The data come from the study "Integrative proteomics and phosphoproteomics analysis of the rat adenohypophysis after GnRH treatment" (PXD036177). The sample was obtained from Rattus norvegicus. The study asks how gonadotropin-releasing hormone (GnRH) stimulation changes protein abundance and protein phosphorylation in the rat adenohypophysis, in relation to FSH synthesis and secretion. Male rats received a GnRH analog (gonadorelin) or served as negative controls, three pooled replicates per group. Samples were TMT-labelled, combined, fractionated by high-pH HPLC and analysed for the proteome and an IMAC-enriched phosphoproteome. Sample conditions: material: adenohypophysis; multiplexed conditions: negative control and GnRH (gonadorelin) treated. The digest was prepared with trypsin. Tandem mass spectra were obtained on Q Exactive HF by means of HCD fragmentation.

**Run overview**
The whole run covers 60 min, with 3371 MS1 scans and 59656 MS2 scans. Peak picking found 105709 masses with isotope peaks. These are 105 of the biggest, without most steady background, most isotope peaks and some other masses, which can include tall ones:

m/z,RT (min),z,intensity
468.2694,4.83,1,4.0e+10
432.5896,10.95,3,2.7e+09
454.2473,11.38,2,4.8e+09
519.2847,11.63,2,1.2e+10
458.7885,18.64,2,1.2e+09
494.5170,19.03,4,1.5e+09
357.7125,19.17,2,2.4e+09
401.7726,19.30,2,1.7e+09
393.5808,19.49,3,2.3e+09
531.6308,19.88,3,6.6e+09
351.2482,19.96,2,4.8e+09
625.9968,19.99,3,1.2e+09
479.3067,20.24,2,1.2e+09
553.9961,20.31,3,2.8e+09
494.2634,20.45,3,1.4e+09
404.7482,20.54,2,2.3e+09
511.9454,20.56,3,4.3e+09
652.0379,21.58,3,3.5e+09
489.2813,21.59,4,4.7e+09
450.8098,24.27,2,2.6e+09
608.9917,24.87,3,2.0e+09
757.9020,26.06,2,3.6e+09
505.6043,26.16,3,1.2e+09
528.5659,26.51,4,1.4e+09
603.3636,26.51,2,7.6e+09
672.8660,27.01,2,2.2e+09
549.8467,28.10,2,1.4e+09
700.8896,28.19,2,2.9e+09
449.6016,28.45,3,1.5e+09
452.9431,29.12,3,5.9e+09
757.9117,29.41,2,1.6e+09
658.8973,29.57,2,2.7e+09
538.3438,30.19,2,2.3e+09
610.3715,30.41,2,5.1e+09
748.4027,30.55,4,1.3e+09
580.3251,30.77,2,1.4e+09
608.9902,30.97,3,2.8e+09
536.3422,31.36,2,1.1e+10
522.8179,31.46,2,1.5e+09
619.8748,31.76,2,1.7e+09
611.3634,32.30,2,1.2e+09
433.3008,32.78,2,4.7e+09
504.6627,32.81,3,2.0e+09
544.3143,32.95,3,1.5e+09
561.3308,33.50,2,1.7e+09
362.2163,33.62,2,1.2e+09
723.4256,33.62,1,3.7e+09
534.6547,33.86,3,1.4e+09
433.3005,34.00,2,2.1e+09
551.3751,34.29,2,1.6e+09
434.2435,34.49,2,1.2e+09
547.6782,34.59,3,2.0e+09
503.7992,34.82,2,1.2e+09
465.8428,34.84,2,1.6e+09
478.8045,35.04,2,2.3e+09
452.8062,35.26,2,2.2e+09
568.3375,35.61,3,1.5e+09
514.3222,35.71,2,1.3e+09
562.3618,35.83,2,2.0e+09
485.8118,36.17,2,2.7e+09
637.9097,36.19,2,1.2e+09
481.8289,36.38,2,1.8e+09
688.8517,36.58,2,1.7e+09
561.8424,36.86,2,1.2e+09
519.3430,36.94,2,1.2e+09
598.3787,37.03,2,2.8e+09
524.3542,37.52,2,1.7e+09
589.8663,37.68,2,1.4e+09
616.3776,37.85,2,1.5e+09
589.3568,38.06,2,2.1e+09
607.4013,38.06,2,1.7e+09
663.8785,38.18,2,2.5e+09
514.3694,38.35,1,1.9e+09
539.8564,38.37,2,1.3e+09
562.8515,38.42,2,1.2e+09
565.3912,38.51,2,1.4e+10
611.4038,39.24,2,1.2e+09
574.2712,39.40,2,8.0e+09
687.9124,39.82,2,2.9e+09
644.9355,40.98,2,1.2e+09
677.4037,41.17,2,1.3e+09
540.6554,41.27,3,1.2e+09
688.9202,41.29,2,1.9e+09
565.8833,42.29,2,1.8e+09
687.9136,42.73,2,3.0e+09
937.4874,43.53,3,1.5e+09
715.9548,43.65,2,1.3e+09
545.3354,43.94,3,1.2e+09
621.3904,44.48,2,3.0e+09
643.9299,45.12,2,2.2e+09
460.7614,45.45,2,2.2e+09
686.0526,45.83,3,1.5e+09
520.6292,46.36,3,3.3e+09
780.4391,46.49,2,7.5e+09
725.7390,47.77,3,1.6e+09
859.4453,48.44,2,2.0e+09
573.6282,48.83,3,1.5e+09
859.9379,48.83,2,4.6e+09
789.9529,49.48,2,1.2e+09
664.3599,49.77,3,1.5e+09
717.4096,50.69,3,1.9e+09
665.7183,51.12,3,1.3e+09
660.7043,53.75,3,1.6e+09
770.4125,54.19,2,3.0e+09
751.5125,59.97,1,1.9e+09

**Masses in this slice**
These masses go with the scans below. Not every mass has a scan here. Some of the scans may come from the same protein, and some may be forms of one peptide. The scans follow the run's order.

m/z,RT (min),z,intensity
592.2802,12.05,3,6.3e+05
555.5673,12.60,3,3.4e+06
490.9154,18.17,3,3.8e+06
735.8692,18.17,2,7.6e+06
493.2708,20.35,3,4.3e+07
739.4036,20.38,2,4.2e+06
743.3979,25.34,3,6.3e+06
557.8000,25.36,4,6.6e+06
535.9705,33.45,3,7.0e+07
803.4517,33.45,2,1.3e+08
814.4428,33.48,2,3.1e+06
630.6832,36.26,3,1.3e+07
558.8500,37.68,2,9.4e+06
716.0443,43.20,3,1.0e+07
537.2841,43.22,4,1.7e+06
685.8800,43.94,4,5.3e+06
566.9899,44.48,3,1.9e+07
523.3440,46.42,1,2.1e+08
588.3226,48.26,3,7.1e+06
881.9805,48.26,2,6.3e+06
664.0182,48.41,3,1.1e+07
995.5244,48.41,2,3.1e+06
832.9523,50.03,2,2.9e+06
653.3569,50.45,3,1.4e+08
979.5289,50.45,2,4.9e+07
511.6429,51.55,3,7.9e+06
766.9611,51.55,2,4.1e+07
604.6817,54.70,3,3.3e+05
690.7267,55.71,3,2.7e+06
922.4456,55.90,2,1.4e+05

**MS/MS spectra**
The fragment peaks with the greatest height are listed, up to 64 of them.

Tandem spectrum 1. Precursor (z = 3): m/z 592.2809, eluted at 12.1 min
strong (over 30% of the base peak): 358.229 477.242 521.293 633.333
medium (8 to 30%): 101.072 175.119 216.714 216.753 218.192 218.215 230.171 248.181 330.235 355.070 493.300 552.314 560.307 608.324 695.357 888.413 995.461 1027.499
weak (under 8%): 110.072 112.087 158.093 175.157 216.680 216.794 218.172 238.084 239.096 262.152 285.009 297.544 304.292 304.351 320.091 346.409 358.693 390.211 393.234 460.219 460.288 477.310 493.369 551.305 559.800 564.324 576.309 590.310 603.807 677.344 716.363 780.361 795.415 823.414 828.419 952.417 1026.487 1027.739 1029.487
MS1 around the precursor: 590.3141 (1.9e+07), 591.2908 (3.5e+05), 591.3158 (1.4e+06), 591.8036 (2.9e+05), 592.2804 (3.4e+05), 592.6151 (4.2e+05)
Fragment ions:
| m/z | ion |
|---|---|
| 175.119 | y_1 +R |
| 262.152 | y_2 +S |
| 390.211 | y_3 +Q |
| 477.242 | y_4 +S |
| 576.309 | y_5 +V |
| 633.333 | y_6 +G |
| 780.361 | y_7 +M(+15.99) |
| 952.417 | y_9 +GD |
| 393.234 | b_1 +(+229.16)-Y |
| 521.293 | b_2 +Q |
| 608.324 | b_3 +S |
| 695.357 | b_4 +S |
| 823.414 | b_5 +Q |
| 995.461 | b_7 +GD |
| 158.093 | y_1-17 |
| 460.219 | y_4-17 |
| 888.413 | y_9-64 |
| 590.310 | b_3-18 |
| 677.344 | b_4-18 |
| 493.300 | a_2 |
| 320.091 | internal GDM(+15.99) |
| 101.072 | imm. Q |
| 112.087 | imm. R-17 |
| 230.171 | intact tag |
Possible sequences:
* (+229.16)-YQSSQGDM(+15.99)GVSQSR	firm, 99%
From: Protein TANC2 (Tanc2, F1LTE0)

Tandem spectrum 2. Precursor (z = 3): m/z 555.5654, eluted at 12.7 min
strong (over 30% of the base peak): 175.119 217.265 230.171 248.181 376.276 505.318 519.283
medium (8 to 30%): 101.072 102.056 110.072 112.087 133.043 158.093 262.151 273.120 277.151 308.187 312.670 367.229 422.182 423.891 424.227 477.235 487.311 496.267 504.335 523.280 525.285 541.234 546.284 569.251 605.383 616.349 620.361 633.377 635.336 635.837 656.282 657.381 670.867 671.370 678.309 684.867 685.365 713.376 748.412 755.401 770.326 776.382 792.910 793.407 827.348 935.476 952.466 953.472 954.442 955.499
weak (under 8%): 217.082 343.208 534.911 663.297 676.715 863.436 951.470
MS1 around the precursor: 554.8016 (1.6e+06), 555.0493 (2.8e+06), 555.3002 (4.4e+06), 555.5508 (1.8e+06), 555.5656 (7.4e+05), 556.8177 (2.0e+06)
Fragment ions:
| m/z | ion |
|---|---|
| 175.119 | y_1 +R |
| 262.151 | y_2 +S |
| 422.182 | y_3 +C(+57.02) |
| 569.251 | y_4 +F |
| 656.282 | y_5 +S |
| 770.326 | y_6 +N |
| 827.348 | y_7 +G |
| 477.235 | b_2 +(+229.16)-SC(+57.02) |
| 678.309 | b_4 +SN |
| 158.093 | y_1-17 |
| 112.087 | imm. R-17 |
| 133.043 | imm. C(cam) |
| 230.171 | intact tag |
Possible sequences:
* (+229.16)-SC(+57.02)SNC(+57.02)GNSFC(+57.02)SR	firm, 99%
From: Protrudin (Zfyve27, Q6P7B7)

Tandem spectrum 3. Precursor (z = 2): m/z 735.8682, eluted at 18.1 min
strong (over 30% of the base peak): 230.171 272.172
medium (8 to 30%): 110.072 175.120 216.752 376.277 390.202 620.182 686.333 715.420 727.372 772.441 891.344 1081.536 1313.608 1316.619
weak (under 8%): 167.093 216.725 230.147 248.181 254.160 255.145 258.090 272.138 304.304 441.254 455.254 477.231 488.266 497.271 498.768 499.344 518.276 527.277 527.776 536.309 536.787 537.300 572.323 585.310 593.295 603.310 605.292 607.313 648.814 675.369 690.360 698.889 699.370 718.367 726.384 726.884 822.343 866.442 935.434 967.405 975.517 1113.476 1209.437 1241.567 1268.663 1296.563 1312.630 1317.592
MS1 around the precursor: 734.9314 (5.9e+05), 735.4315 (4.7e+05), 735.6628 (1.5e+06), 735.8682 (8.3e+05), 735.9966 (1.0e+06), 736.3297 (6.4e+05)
Fragment ions:
| m/z | ion |
|---|---|
| 376.277 | y_1 +K(+229.16) |
| 536.309 | y_2 +C(+57.02) |
| 866.442 | y_5 +GC(+57.02)I |
| 1081.536 | y_7 +SQ |
| 390.202 | b_1 +(+229.16)-C(+57.02) |
| 477.231 | b_2 +S |
| 605.292 | b_3 +Q |
| 822.343 | b_5 +GC(+57.02) |
| 935.434 | b_6 +I |
| 230.171 | intact tag |
Possible sequences:
* (+229.16)-C(+57.02)SQGC(+57.02)IC(+57.02)K(+229.16)	good, 90%
From: Metallothionein-2 (Mt2, P04355)
Probable second peptide in the scan: (+229.16)-GIVTDGHSGC(+57.02)TPC(+57.02)SC(+57.02)DPR (3+, m/z 735.66): y_1 175.120, y_2 272.172, b_3 499.344, b_5 715.420, b_6 772.441, y_7 891.344

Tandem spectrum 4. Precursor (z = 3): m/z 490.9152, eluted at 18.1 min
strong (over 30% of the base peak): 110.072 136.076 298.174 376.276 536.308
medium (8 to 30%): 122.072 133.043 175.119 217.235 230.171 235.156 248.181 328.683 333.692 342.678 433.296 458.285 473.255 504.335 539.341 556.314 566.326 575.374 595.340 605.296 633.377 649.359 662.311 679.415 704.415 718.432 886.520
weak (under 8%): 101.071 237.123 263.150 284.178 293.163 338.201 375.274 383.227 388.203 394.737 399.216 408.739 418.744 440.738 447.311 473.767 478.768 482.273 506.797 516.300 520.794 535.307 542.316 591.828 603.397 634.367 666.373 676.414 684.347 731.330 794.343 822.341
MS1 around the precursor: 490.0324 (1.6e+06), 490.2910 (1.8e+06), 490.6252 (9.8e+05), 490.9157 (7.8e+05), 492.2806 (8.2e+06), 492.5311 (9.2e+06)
Same neutral mass as scan 3, in a different charge state and at about the same time. The peaks in common include scan 3's b_3, b_5, y_1 and y_2.
Fragment ions:
| m/z | ion |
|---|---|
| 376.276 | y_1 +K(+229.16) |
| 536.308 | y_2 +C(+57.02) |
| 605.296 | b_3 +(+229.16)-C(+57.02)SQ |
| 662.311 | b_4 +G |
| 822.341 | b_5 +C(+57.02) |
| 101.071 | imm. Q |
| 133.043 | imm. C(cam) |
| 230.171 | intact tag |
Possible sequences:
* (+229.16)-C(+57.02)SQGC(+57.02)IC(+57.02)K(+229.16)	firm, 99%
From: Metallothionein-2 (Mt2, P04355)

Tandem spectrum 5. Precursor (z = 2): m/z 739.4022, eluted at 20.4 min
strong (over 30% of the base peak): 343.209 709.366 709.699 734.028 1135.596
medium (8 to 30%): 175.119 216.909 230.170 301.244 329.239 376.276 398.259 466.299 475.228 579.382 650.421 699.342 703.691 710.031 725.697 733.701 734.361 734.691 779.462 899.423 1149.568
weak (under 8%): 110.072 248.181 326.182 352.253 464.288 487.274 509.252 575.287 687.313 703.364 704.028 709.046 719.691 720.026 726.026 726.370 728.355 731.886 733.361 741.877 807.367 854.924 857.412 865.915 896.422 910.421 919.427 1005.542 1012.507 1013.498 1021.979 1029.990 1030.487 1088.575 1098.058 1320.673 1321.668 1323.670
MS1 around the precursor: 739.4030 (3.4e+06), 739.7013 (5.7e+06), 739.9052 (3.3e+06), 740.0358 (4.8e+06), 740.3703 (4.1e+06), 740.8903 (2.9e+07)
Fragment ions:
| m/z | ion |
|---|---|
| 175.119 | y_1 +R |
| 343.209 | y_3 +PA |
| 699.342 | y_7 |
| 899.423 | y_9 +AE |
| 1012.507 | y_10 +L |
| 1149.568 | y_11 +H |
| 575.287 | y_11^2 |
| 329.239 | b_1 +(+229.16)-V |
| 466.299 | b_2 +H |
| 579.382 | b_3 +L |
| 650.421 | b_4 +A |
| 779.462 | b_5 +E |
| 1135.596 | b_9 |
| 326.182 | y_3-17 |
| 301.244 | a_1 |
| 110.072 | imm. H |
| 230.170 | intact tag |
Possible sequences:
* (+229.16)-VHLAEPSGDPAR	firm, 99%
From: 14 kDa phosphohistidine phosphatase (Phpt1, A6JT83)

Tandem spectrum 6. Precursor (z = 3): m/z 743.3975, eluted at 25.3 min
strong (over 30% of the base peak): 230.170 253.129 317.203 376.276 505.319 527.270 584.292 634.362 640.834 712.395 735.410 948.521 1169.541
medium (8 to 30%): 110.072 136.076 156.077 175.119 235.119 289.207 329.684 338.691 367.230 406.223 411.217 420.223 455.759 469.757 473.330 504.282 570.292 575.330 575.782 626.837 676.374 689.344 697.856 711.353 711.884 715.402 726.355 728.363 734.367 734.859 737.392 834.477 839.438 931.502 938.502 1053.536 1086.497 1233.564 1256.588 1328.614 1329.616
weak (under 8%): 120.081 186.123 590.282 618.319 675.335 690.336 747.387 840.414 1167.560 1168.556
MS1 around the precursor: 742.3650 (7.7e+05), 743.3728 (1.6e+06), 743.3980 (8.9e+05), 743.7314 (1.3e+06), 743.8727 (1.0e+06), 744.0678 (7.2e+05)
Fragment ions:
| m/z | ion |
|---|---|
| 376.276 | y_1 +K(+229.16) |
| 505.319 | y_2 +E |
| 634.362 | y_3 +E |
| 735.410 | y_4 +T |
| 834.477 | y_5 +V |
| 948.521 | y_6 +N |
| 367.230 | b_1 +(+229.16)-H |
| 575.330 | b_3 +HA |
| 676.374 | b_4 +T |
| 338.691 | b_4^2 |
| 839.438 | b_5 +Y |
| 420.223 | b_5^2 |
| 938.502 | b_6 +V |
| 469.757 | b_6^2 |
| 1053.536 | b_7 +N(+0.98) |
| 527.270 | b_7^2 |
| 584.292 | b_8^2 +N |
| 640.834 | b_9^2 +L |
| 697.856 | b_10^2 +N |
| 747.387 | b_11^2 +V |
| 931.502 | y_6-17 |
| 329.684 | b_4-18^2 |
| 411.217 | b_5-18^2 |
| 575.782 | b_8-17^2 |
| 689.344 | b_10-17^2 |
| 737.392 | precursor-18^3 |
| 110.072 | imm. H |
| 136.076 | imm. Y |
| 230.170 | intact tag |
Possible sequences:
* (+229.16)-HHATYVN(+0.98)NLNVTEEK(+229.16)	firm, 98%
From: Superoxide dismutase [Mn], mitochondrial (Sod2, P07895)

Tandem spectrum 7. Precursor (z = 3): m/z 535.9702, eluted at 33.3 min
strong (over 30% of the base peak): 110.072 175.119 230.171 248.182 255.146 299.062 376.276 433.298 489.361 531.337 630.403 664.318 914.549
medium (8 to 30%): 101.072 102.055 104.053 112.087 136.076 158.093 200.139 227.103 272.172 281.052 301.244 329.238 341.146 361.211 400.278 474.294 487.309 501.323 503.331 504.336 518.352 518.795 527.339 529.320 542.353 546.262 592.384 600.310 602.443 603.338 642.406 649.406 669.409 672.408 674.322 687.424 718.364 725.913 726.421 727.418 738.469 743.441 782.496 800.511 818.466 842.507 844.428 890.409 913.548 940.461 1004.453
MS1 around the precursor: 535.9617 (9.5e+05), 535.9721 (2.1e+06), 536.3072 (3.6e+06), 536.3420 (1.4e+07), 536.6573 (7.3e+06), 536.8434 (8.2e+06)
Fragment ions:
| m/z | ion |
|---|---|
| 376.276 | y_1 +K(+229.16) |
| 489.361 | y_2 +I |
| 602.443 | y_3 +I |
| 664.318 | b_4 |
| 890.409 | b_6 +PE |
| 1004.453 | b_7 +N |
| 940.461 | b_7-64 |
| 341.146 | internal PEN |
| 102.055 | imm. E |
| 104.053 | imm. M |
| 230.171 | intact tag |
Possible sequences:
* (+229.16)-M(+15.99)ATDPENIIK(+229.16)	firm, 99%
From: Synaptophysin (Syp, P07825)
Probable second peptide in the scan: (+229.16)-VATVSLPR (2+, m/z 536.34): y_1 175.119, y_2 272.172, b_2 400.278, b_3 501.323, y_6 672.408, b_5 687.424, y_7 743.441, b_6 800.511

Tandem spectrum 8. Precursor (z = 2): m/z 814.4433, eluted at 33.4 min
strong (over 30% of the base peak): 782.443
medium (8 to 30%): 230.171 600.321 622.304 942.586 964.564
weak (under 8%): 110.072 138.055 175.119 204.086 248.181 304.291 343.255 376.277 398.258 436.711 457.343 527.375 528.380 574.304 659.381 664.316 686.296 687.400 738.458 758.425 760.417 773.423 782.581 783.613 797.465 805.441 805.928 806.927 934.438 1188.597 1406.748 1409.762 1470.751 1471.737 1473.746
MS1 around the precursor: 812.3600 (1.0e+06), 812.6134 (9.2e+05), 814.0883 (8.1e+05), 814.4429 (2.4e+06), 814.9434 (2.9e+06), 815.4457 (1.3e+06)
Fragment ions: none made
Possible sequences: none found

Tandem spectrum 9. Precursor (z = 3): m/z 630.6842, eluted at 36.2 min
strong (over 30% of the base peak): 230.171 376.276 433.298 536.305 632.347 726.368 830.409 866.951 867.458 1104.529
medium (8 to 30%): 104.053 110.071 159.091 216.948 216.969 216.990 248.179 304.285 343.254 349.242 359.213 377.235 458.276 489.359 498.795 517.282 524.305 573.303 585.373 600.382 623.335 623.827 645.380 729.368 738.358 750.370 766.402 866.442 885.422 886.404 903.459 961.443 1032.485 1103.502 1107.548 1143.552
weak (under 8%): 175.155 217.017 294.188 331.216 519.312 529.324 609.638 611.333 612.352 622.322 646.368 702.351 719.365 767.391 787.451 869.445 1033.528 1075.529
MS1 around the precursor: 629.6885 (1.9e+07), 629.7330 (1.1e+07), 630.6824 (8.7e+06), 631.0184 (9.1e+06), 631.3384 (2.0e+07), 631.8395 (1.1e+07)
Fragment ions:
| m/z | ion |
|---|---|
| 376.276 | y_1 +K(+229.16) |
| 433.298 | y_2 +G |
| 645.380 | y_4 +PD |
| 766.402 | y_11^2 |
| 359.213 | b_1 +(+229.16)-E |
| 458.276 | b_2 +V |
| 719.365 | b_4 +TC(+57.02) |
| 623.335 | b_8^2 |
| 729.368 | b_10^2 +PD |
| 331.216 | a_1 |
| 159.091 | imm. W |
| 230.171 | intact tag |
Possible sequences:
* (+229.16)-EVTC(+57.02)LAWRPDGK(+229.16)	firm, 99%
From: Anaphase-promoting complex subunit 4 (Anapc4, A0ABK0LM14)

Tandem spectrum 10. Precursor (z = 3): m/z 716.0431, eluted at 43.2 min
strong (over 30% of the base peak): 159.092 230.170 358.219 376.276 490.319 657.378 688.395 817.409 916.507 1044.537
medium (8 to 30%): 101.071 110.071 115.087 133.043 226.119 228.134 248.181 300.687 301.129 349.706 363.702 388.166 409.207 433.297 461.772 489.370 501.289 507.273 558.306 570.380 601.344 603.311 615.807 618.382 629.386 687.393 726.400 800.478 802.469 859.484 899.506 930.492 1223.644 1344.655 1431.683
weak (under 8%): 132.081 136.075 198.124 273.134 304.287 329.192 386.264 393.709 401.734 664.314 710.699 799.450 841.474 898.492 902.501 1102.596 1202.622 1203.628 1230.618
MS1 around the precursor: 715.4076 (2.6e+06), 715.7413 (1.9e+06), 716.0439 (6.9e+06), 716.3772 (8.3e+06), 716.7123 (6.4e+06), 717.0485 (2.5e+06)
Fragment ions:
| m/z | ion |
|---|---|
| 376.276 | y_1 +K(+229.16) |
| 433.297 | y_2 +G |
| 490.319 | y_3 +G |
| 618.382 | y_4 +Q |
| 358.219 | y_5^2 +P |
| 802.469 | y_6 +S |
| 401.734 | y_6^2 |
| 859.484 | y_7 +G |
| 916.507 | y_8 +G |
| 1102.596 | y_9 +W |
| 386.264 | b_2 +(+229.16)-GV |
| 501.289 | b_3 +D |
| 558.306 | b_4 +G |
| 657.378 | b_5 +V |
| 817.409 | b_6 +C(+57.02) |
| 930.492 | b_7 +L |
| 1044.537 | b_8 +N |
| 1230.618 | b_9 +W |
| 1344.655 | b_11 +GG |
| 1431.683 | b_12 +S |
| 349.706 | y_5-17^2 |
| 841.474 | y_7-18 |
| 898.492 | y_8-18 |
| 629.386 | a_5 |
| 902.501 | a_7 |
| 1202.622 | a_9 |
| 198.124 | internal PQ-28 |
| 226.119 | internal PQ |
| 228.134 | internal LN |
| 273.134 | internal NW-28 |
| 301.129 | internal NW |
| 388.166 | internal C(+57.02)LN |
| 101.071 | imm. Q |
| 133.043 | imm. C(cam) |
| 159.092 | imm. W |
| 230.170 | intact tag |
| 1203.628 | a_9+i |
Possible sequences:
* (+229.16)-GVDGVC(+57.02)LNWGGSPQGGK(+229.16)	firm, 99%
From: Pre-B-cell leukemia transcription factor-interacting protein 1 (Pbxip1, A2VD12)

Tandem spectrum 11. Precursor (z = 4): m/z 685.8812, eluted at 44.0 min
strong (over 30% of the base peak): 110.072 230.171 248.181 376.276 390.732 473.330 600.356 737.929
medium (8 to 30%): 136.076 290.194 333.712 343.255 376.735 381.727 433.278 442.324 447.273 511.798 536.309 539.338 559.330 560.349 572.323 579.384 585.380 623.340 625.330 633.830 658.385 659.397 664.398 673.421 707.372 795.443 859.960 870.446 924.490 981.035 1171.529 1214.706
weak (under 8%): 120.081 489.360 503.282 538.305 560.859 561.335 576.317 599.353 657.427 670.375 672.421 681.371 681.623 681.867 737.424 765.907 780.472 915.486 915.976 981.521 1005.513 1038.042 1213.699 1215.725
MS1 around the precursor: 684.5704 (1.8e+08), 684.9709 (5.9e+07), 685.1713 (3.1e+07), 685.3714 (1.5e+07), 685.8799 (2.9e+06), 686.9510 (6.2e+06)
Fragment ions:
| m/z | ion |
|---|---|
| 376.276 | y_1 +K(+229.16) |
| 489.360 | y_2 +I |
| 560.349 | y_7^2 |
| 737.929 | y_10^2 +PEE |
| 795.443 | y_11^2 +D |
| 859.960 | y_12^2 +E |
| 924.490 | y_13^2 +E |
| 981.035 | y_14^2 +L |
| 1038.042 | y_15^2 +N |
| 343.255 | b_1 +(+229.16)-L |
| 442.324 | b_2 +V |
| 579.384 | b_3 +H |
| 290.194 | b_3^2 |
| 333.712 | b_4^2 +S |
| 390.732 | b_5^2 +N |
| 447.273 | b_6^2 +L |
| 511.798 | b_7^2 +E |
| 576.317 | b_8^2 +E |
| 633.830 | b_9^2 +D |
| 915.486 | y_13-18^2 |
| 915.976 | y_13-17^2 |
| 381.727 | b_5-18^2 |
| 503.282 | b_7-17^2 |
| 681.371 | precursor-18^4 |
| 681.623 | precursor-17^4 |
| 110.072 | imm. H |
| 120.081 | imm. F |
| 230.171 | intact tag |
| 681.867 | precursor-17^4+i |
Possible sequences:
* (+229.16)-LVHSNLEEDPEEVRVEFIK(+229.16)	firm, 99%
From: Intraflagellar transport protein 22 homolog (Ift22, Q5FVJ7)

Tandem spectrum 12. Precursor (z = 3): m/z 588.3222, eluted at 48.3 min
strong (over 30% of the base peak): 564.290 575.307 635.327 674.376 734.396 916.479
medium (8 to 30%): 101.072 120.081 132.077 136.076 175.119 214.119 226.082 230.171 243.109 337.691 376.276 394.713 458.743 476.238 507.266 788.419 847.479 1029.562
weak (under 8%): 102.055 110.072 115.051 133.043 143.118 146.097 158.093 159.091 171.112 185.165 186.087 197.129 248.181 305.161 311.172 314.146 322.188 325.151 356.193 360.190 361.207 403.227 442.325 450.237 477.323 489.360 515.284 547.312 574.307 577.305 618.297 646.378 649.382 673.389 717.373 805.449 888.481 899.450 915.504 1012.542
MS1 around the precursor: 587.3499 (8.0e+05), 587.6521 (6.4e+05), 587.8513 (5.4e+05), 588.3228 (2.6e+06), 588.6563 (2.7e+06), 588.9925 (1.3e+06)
Fragment ions:
| m/z | ion |
|---|---|
| 175.119 | y_1 +R |
| 322.188 | y_2 +F |
| 507.266 | y_4 +GQ |
| 564.290 | y_5 +G |
| 635.327 | y_6 +A |
| 734.396 | y_7 +V |
| 847.479 | y_8 +L |
| 361.207 | b_1 +(+229.16)-M |
| 476.238 | b_2 +D |
| 575.307 | b_3 +V |
| 674.376 | b_4 +V |
| 788.419 | b_5 +N |
| 916.479 | b_6 +Q |
| 1029.562 | b_7 +L |
| 158.093 | y_1-17 |
| 305.161 | y_2-17 |
| 618.297 | y_6-17 |
| 717.373 | y_7-17 |
| 899.450 | b_6-17 |
| 1012.542 | b_7-17 |
| 547.312 | a_3 |
| 646.378 | a_4 |
| 888.481 | a_6 |
| 115.051 | internal GG |
| 143.118 | internal VA-28 |
| 171.112 | internal VA |
| 186.087 | internal GQ |
| 214.119 | internal VN |
| 243.109 | internal NQ |
| 314.146 | internal AGGQ |
| 356.193 | internal NQL |
| 101.072 | imm. Q |
| 120.081 | imm. F |
| 230.171 | intact tag |
Possible sequences:
* (+229.16)-MDVVNQLVAGGQFR	firm, 99%
From: Synaptophysin (Syp, P07825)

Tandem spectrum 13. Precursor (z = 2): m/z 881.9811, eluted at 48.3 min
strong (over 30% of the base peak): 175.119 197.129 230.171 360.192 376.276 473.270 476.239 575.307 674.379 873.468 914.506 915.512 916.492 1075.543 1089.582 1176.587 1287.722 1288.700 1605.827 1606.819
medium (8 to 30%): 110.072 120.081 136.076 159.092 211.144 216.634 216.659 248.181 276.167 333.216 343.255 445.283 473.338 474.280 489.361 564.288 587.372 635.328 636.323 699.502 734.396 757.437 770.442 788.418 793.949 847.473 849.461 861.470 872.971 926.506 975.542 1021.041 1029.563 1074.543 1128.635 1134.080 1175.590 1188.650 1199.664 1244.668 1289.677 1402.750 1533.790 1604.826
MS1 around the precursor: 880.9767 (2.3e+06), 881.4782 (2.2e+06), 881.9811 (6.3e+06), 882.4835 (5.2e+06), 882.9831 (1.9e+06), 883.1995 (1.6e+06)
The same neutral mass as scan 12, at another charge and at about the same time. Recurring here: that scan's b_4, b_5, b_7, y_1, y_5, y_6, y_7 and y_8.
Fragment ions:
| m/z | ion |
|---|---|
| 175.119 | y_1 +R |
| 564.288 | y_5 |
| 635.328 | y_6 +A |
| 734.396 | y_7 +V |
| 847.473 | y_8 +L |
| 975.542 | y_9 +Q |
| 1089.582 | y_10 +N |
| 1188.650 | y_11 +V |
| 1287.722 | y_12 +V |
| 1402.750 | y_13 +D |
| 476.239 | b_2 +(+229.16)-MD |
| 575.307 | b_3 +V |
| 674.379 | b_4 +V |
| 788.418 | b_5 +N |
| 1029.563 | b_7 +QL |
| 1128.635 | b_8 +V |
| 1199.664 | b_9 +A |
| 333.216 | a_1 |
| 872.971 | precursor-18^2 |
| 873.468 | precursor-17^2 |
| 120.081 | imm. F |
| 230.171 | intact tag |
Possible sequences:
* (+229.16)-MDVVNQLVAGGQFR	firm, 99%
From: Synaptophysin (Syp, P07825)

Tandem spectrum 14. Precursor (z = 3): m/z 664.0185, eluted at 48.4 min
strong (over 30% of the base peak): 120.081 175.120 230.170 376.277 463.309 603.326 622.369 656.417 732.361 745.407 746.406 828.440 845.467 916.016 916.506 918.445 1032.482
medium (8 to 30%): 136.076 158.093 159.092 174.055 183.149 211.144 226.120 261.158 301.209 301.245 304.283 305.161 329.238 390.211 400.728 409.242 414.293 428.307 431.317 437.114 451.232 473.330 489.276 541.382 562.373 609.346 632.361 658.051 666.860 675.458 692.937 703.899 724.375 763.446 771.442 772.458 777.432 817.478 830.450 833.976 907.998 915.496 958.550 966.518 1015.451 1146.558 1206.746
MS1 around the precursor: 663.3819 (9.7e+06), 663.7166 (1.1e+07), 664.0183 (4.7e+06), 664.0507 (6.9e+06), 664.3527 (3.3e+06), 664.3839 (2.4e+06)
Fragment ions:
| m/z | ion |
|---|---|
| 175.120 | y_1 +R |
| 390.211 | y_3 +SQ |
| 489.276 | y_4 +V |
| 603.326 | y_5 +N |
| 732.361 | y_6 +E |
| 918.445 | y_7 +W |
| 1032.482 | y_8 +N |
| 301.209 | b_1 +(+229.16)-A |
| 414.293 | b_2 +I |
| 632.361 | b_3 +W(+31.99) |
| 746.406 | b_4 +N |
| 845.467 | b_5 +V |
| 958.550 | b_6 +I |
| 158.093 | y_1-17 |
| 1015.451 | y_8-17 |
| 828.440 | b_5-17 |
| 817.478 | a_5 |
| 159.092 | imm. W |
| 230.170 | intact tag |
Possible sequences:
* (+229.16)-AIW(+31.99)NVINWENVSQR	good, 90%
From: Superoxide dismutase [Mn], mitochondrial (Sod2, P07895)

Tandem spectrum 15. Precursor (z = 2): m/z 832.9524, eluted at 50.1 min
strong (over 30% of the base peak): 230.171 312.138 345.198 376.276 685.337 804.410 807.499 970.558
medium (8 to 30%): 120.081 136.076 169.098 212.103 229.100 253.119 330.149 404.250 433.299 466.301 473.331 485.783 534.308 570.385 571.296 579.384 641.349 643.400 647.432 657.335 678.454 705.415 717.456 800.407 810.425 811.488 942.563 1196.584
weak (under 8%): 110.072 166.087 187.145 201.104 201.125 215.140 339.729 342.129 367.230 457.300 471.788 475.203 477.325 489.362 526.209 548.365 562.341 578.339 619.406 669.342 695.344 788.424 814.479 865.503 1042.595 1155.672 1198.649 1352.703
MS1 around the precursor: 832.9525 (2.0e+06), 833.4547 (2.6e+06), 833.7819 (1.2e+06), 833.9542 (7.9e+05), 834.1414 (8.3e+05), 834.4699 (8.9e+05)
Fragment ions:
| m/z | ion |
|---|---|
| 166.087 | y_1 +F |
| 253.119 | y_2 +S |
| 695.344 | y_6 |
| 367.230 | b_1 +(+229.16)-H |
| 466.301 | b_2 +V |
| 579.384 | b_3 +L |
| 678.454 | b_4 +V |
| 807.499 | b_5 +E |
| 970.558 | b_6 +Y |
| 485.783 | b_6^2 |
| 534.308 | b_7^2 +P |
| 1198.649 | b_8 +M |
| 641.349 | b_9-18^2 |
| 942.563 | a_6 |
| 312.138 | internal PMT-18 |
| 330.149 | internal PMT |
| 110.072 | imm. H |
| 120.081 | imm. F |
| 136.076 | imm. Y |
| 230.171 | intact tag |
Possible sequences:
* (+229.16)-HVLVEYPMTLSF	firm, 99%
From: Biliverdin reductase A (Blvra, P46844)

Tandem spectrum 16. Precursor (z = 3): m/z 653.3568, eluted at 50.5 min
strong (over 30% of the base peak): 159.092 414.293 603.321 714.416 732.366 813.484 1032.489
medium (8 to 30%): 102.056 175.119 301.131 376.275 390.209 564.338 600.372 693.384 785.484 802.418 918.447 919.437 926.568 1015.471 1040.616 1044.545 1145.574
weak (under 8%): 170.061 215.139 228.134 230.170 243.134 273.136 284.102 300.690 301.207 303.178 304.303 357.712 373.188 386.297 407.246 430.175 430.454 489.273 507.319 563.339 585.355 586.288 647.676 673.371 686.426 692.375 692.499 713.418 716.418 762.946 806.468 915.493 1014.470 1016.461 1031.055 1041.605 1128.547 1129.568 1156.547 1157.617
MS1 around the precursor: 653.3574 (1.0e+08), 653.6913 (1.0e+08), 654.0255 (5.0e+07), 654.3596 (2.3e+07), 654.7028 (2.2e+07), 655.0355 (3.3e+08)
Relative to scan 14, this peptide measures about 31.99 Da lighter. Recurring here: scan 14's b_2, y_1, y_3, y_4, y_5, y_6, y_7 and y_8. Shifted by that mass: scan 14's b_3 to 600.372, b_4 to 714.416, b_5 to 813.484, b_6 to 926.568.
Fragment ions:
| m/z | ion |
|---|---|
| 175.119 | y_1 +R |
| 303.178 | y_2 +Q |
| 390.209 | y_3 +S |
| 489.273 | y_4 +V |
| 603.321 | y_5 +N |
| 732.366 | y_6 +E |
| 918.447 | y_7 +W |
| 1032.489 | y_8 +N |
| 1145.574 | y_9 +I |
| 301.207 | b_1 +(+229.16)-A |
| 414.293 | b_2 +I |
| 600.372 | b_3 +W |
| 714.416 | b_4 +N |
| 813.484 | b_5 +V |
| 926.568 | b_6 +I |
| 1040.616 | b_7 +N |
| 373.188 | y_3-17 |
| 1014.470 | y_8-18 |
| 1015.471 | y_8-17 |
| 1128.547 | y_9-17 |
| 386.297 | a_2 |
| 785.484 | a_5 |
| 647.676 | precursor-17^3 |
| 228.134 | internal IN |
| 273.136 | internal WN-28 |
| 301.131 | internal WN |
| 430.175 | internal NWE |
| 102.056 | imm. E |
| 159.092 | imm. W |
| 230.170 | intact tag |
Possible sequences:
* (+229.16)-AIWNVINWENVSQR	firm, 99%
From: Superoxide dismutase [Mn], mitochondrial (Sod2, P07895)

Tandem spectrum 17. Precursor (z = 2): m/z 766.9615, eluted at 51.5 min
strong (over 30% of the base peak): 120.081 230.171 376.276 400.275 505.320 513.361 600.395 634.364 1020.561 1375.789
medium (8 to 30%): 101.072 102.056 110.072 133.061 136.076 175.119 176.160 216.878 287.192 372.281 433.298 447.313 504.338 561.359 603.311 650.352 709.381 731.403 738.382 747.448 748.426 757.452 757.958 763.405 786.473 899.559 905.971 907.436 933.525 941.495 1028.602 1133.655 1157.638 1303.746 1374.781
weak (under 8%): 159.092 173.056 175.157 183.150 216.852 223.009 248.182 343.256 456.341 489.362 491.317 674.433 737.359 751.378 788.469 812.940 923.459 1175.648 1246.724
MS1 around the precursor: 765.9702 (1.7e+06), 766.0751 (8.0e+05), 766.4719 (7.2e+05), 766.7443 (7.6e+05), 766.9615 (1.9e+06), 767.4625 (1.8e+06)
Fragment ions:
| m/z | ion |
|---|---|
| 376.276 | y_1 +K(+229.16) |
| 505.320 | y_2 +E |
| 634.364 | y_3 +E |
| 747.448 | y_4 +I |
| 933.525 | y_5 +W |
| 1020.561 | y_6 +S |
| 1133.655 | y_7 +L |
| 1246.724 | y_8 +L |
| 287.192 | b_1 +(+229.16)-G |
| 400.275 | b_2 +L |
| 513.361 | b_3 +L |
| 600.395 | b_4 +S |
| 786.473 | b_5 +W |
| 899.559 | b_6 +I |
| 1028.602 | b_7 +E |
| 1157.638 | b_8 +E |
| 372.281 | a_2 |
| 757.958 | precursor-18^2 |
| 102.056 | imm. E |
| 159.092 | imm. W |
| 230.171 | intact tag |
Possible sequences:
* (+229.16)-GLLSWIEEK(+229.16)	firm, 99%
From: Biliverdin reductase A (Blvra, P46844)

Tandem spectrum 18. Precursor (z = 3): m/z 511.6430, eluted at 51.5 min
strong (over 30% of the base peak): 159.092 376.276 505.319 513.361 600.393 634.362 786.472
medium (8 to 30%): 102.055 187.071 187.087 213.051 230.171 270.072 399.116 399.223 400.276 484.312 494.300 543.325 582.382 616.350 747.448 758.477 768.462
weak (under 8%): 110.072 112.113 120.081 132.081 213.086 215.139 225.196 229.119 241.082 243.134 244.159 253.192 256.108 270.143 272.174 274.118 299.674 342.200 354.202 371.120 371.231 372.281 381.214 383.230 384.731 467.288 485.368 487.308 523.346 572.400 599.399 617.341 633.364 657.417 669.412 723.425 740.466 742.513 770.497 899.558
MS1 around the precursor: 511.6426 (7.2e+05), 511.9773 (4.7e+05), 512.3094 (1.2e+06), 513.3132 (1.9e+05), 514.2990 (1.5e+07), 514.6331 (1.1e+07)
The same neutral mass as scan 17, in a different charge state and at about the same time. Recurring here: scan 17's b_3, b_4, b_5, b_6, y_1, y_2, y_3 and y_4.
Fragment ions:
| m/z | ion |
|---|---|
| 376.276 | y_1 +K(+229.16) |
| 505.319 | y_2 +E |
| 634.362 | y_3 +E |
| 747.448 | y_4 +I |
| 400.276 | b_2 +(+229.16)-GL |
| 513.361 | b_3 +L |
| 600.393 | b_4 +S |
| 786.472 | b_5 +W |
| 899.558 | b_6 +I |
| 487.308 | y_2-18 |
| 244.159 | y_2-18^2 |
| 616.350 | y_3-18 |
| 617.341 | y_3-17 |
| 582.382 | b_4-18 |
| 768.462 | b_5-18 |
| 372.281 | a_2 |
| 485.368 | a_3 |
| 572.400 | a_4 |
| 758.477 | a_5 |
| 215.139 | internal IE-28 |
| 243.134 | internal IE |
| 256.108 | internal SW-18 |
| 274.118 | internal SW |
| 102.055 | imm. E |
| 159.092 | imm. W |
| 230.171 | intact tag |
Possible sequences:
* (+229.16)-GLLSWIEEK(+229.16)	firm, 99%
From: Biliverdin reductase A (Blvra, P46844)

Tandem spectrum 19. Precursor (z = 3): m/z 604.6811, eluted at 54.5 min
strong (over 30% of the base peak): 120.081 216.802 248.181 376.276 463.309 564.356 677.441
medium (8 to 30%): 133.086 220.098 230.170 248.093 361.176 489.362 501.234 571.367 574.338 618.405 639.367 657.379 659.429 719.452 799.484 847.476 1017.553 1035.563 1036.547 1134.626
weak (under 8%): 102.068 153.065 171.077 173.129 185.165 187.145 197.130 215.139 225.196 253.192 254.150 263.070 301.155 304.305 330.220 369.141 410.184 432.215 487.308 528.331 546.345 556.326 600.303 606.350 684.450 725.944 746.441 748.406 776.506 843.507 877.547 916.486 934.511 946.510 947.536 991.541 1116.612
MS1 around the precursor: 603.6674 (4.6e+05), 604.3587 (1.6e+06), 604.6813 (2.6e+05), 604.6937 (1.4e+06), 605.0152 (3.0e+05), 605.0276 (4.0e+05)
Fragment ions:
| m/z | ion |
|---|---|
| 376.276 | y_1 +K(+229.16) |
| 489.362 | y_2 +I |
| 618.405 | y_3 +E |
| 719.452 | y_4 +T |
| 571.367 | b_3 +(+229.16)-LDI |
| 684.450 | b_4 +L |
| 799.484 | b_5 +D |
| 946.510 | b_6 +M(+15.99) |
| 120.081 | imm. F |
| 230.170 | intact tag |
Possible sequences:
* (+229.16)-LDILDM(+15.99)FTEIK(+229.16)	firm, 99%
From: Adenylosuccinate synthetase isozyme 2 (Adss2, A6JGD7)

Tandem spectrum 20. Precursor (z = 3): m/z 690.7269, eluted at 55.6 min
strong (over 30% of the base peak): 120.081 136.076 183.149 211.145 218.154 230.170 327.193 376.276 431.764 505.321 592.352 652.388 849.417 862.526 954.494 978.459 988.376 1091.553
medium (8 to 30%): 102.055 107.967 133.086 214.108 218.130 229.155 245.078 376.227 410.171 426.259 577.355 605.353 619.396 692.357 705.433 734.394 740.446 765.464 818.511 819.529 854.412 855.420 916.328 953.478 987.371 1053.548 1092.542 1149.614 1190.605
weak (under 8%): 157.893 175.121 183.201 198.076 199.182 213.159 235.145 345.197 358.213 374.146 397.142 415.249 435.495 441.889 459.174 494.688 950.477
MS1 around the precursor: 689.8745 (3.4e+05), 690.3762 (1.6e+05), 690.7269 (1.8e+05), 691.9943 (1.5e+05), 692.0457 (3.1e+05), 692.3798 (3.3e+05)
Fragment ions: none made
Possible sequences: no peptide assigned

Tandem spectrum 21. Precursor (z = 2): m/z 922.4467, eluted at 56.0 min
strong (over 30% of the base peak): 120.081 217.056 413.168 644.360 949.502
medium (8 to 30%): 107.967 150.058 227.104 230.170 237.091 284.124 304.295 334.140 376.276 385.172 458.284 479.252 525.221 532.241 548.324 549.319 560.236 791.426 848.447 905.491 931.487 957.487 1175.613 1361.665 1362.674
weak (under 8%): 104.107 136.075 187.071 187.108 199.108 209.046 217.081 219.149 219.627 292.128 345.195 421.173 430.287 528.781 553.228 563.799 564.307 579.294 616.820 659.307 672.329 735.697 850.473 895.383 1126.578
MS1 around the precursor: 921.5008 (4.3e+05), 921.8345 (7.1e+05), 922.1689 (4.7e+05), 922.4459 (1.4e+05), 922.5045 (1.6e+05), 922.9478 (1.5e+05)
Fragment ions:
| m/z | ion |
|---|---|
| 150.058 | y_1 +M |
| 237.091 | y_2 +S |
| 895.383 | y_8 |
| 345.195 | b_1 +(+229.16)-D |
| 458.284 | b_2 +I |
| 644.360 | b_3 +W |
| 791.426 | b_4 +F |
| 848.447 | b_5 +G |
| 949.502 | b_6 +T |
| 1175.613 | b_8 +PE |
| 1361.665 | b_10 +GE |
| 931.487 | b_6-18 |
| 430.287 | a_2 |
| 187.071 | internal EG |
| 187.108 | internal VS |
| 199.108 | internal TP |
| 227.104 | internal PE |
| 284.124 | internal PEG |
| 334.140 | internal GEF |
| 385.172 | internal GTPE |
| 413.168 | internal PEGE |
| 560.236 | internal PEGEF |
| 659.307 | internal PEGEFV |
| 120.081 | imm. F |
| 230.170 | intact tag |
| 1362.674 | b_10+i |
Possible sequences:
* (+229.16)-DIWFGTPEGEFVSM	firm, 99%
From: Malate dehydrogenase, cytoplasmic (Mdh1, O88989)

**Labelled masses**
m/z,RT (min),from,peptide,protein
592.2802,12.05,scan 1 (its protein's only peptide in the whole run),(+229.16)-YQSSQGDM(+15.99)GVSQSR,Tanc2 (rests on one peptide)
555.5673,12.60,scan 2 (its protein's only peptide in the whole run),(+229.16)-SC(+57.02)SNC(+57.02)GNSFC(+57.02)SR,Zfyve27 (rests on one peptide)
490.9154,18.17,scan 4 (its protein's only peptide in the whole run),(+229.16)-C(+57.02)SQGC(+57.02)IC(+57.02)K(+229.16),Mt2 (rests on one peptide)
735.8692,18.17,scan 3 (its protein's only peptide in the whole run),(+229.16)-C(+57.02)SQGC(+57.02)IC(+57.02)K(+229.16),Mt2 (rests on one peptide)
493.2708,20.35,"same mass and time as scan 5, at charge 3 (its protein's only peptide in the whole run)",(+229.16)-VHLAEPSGDPAR,Phpt1 (rests on one peptide)
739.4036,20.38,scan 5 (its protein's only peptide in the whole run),(+229.16)-VHLAEPSGDPAR,Phpt1 (rests on one peptide)
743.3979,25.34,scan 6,(+229.16)-HHATYVN(+0.98)NLNVTEEK(+229.16),Sod2
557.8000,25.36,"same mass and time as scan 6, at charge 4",(+229.16)-HHATYVN(+0.98)NLNVTEEK(+229.16),Sod2
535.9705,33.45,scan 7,(+229.16)-M(+15.99)ATDPENIIK(+229.16),Syp
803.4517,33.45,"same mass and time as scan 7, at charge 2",(+229.16)-M(+15.99)ATDPENIIK(+229.16),Syp
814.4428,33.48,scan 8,unlabelled,-
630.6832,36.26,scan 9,(+229.16)-EVTC(+57.02)LAWRPDGK(+229.16),Anapc4
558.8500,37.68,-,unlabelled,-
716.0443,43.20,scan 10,(+229.16)-GVDGVC(+57.02)LNWGGSPQGGK(+229.16),Pbxip1
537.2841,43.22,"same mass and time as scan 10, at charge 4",(+229.16)-GVDGVC(+57.02)LNWGGSPQGGK(+229.16),Pbxip1
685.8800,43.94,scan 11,(+229.16)-LVHSNLEEDPEEVRVEFIK(+229.16),Ift22
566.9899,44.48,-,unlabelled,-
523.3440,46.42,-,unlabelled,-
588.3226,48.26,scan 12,(+229.16)-MDVVNQLVAGGQFR,Syp
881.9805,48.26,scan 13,(+229.16)-MDVVNQLVAGGQFR,Syp
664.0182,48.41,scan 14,(+229.16)-AIW(+31.99)NVINWENVSQR,Sod2
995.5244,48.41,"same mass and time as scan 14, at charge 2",(+229.16)-AIW(+31.99)NVINWENVSQR,Sod2
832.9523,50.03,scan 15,(+229.16)-HVLVEYPMTLSF,Blvra
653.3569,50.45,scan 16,(+229.16)-AIWNVINWENVSQR,Sod2
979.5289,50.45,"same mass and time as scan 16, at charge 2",(+229.16)-AIWNVINWENVSQR,Sod2
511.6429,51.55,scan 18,(+229.16)-GLLSWIEEK(+229.16),Blvra
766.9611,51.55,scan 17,(+229.16)-GLLSWIEEK(+229.16),Blvra
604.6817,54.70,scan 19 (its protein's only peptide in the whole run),(+229.16)-LDILDM(+15.99)FTEIK(+229.16),Adss2 (rests on one peptide)
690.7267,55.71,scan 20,unlabelled,-
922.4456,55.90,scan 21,(+229.16)-DIWFGTPEGEFVSM,Mdh1

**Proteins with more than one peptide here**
- Scans 6, 14 and 16: 2 peptides of Superoxide dismutase [Mn], mitochondrial (Sod2, P07895). These scans cover residues 54-68 and 203-216 of its 222 residues.
- Scans 7, 12 and 13: 2 peptides of Synaptophysin (Syp, P07825). These scans cover residues 1-14 and 164-173 of its 307 residues.
- Scans 15, 17 and 18: 2 peptides of Biliverdin reductase A (Blvra, P46844). These scans cover residues 92-103 and 210-218 of its 295 residues.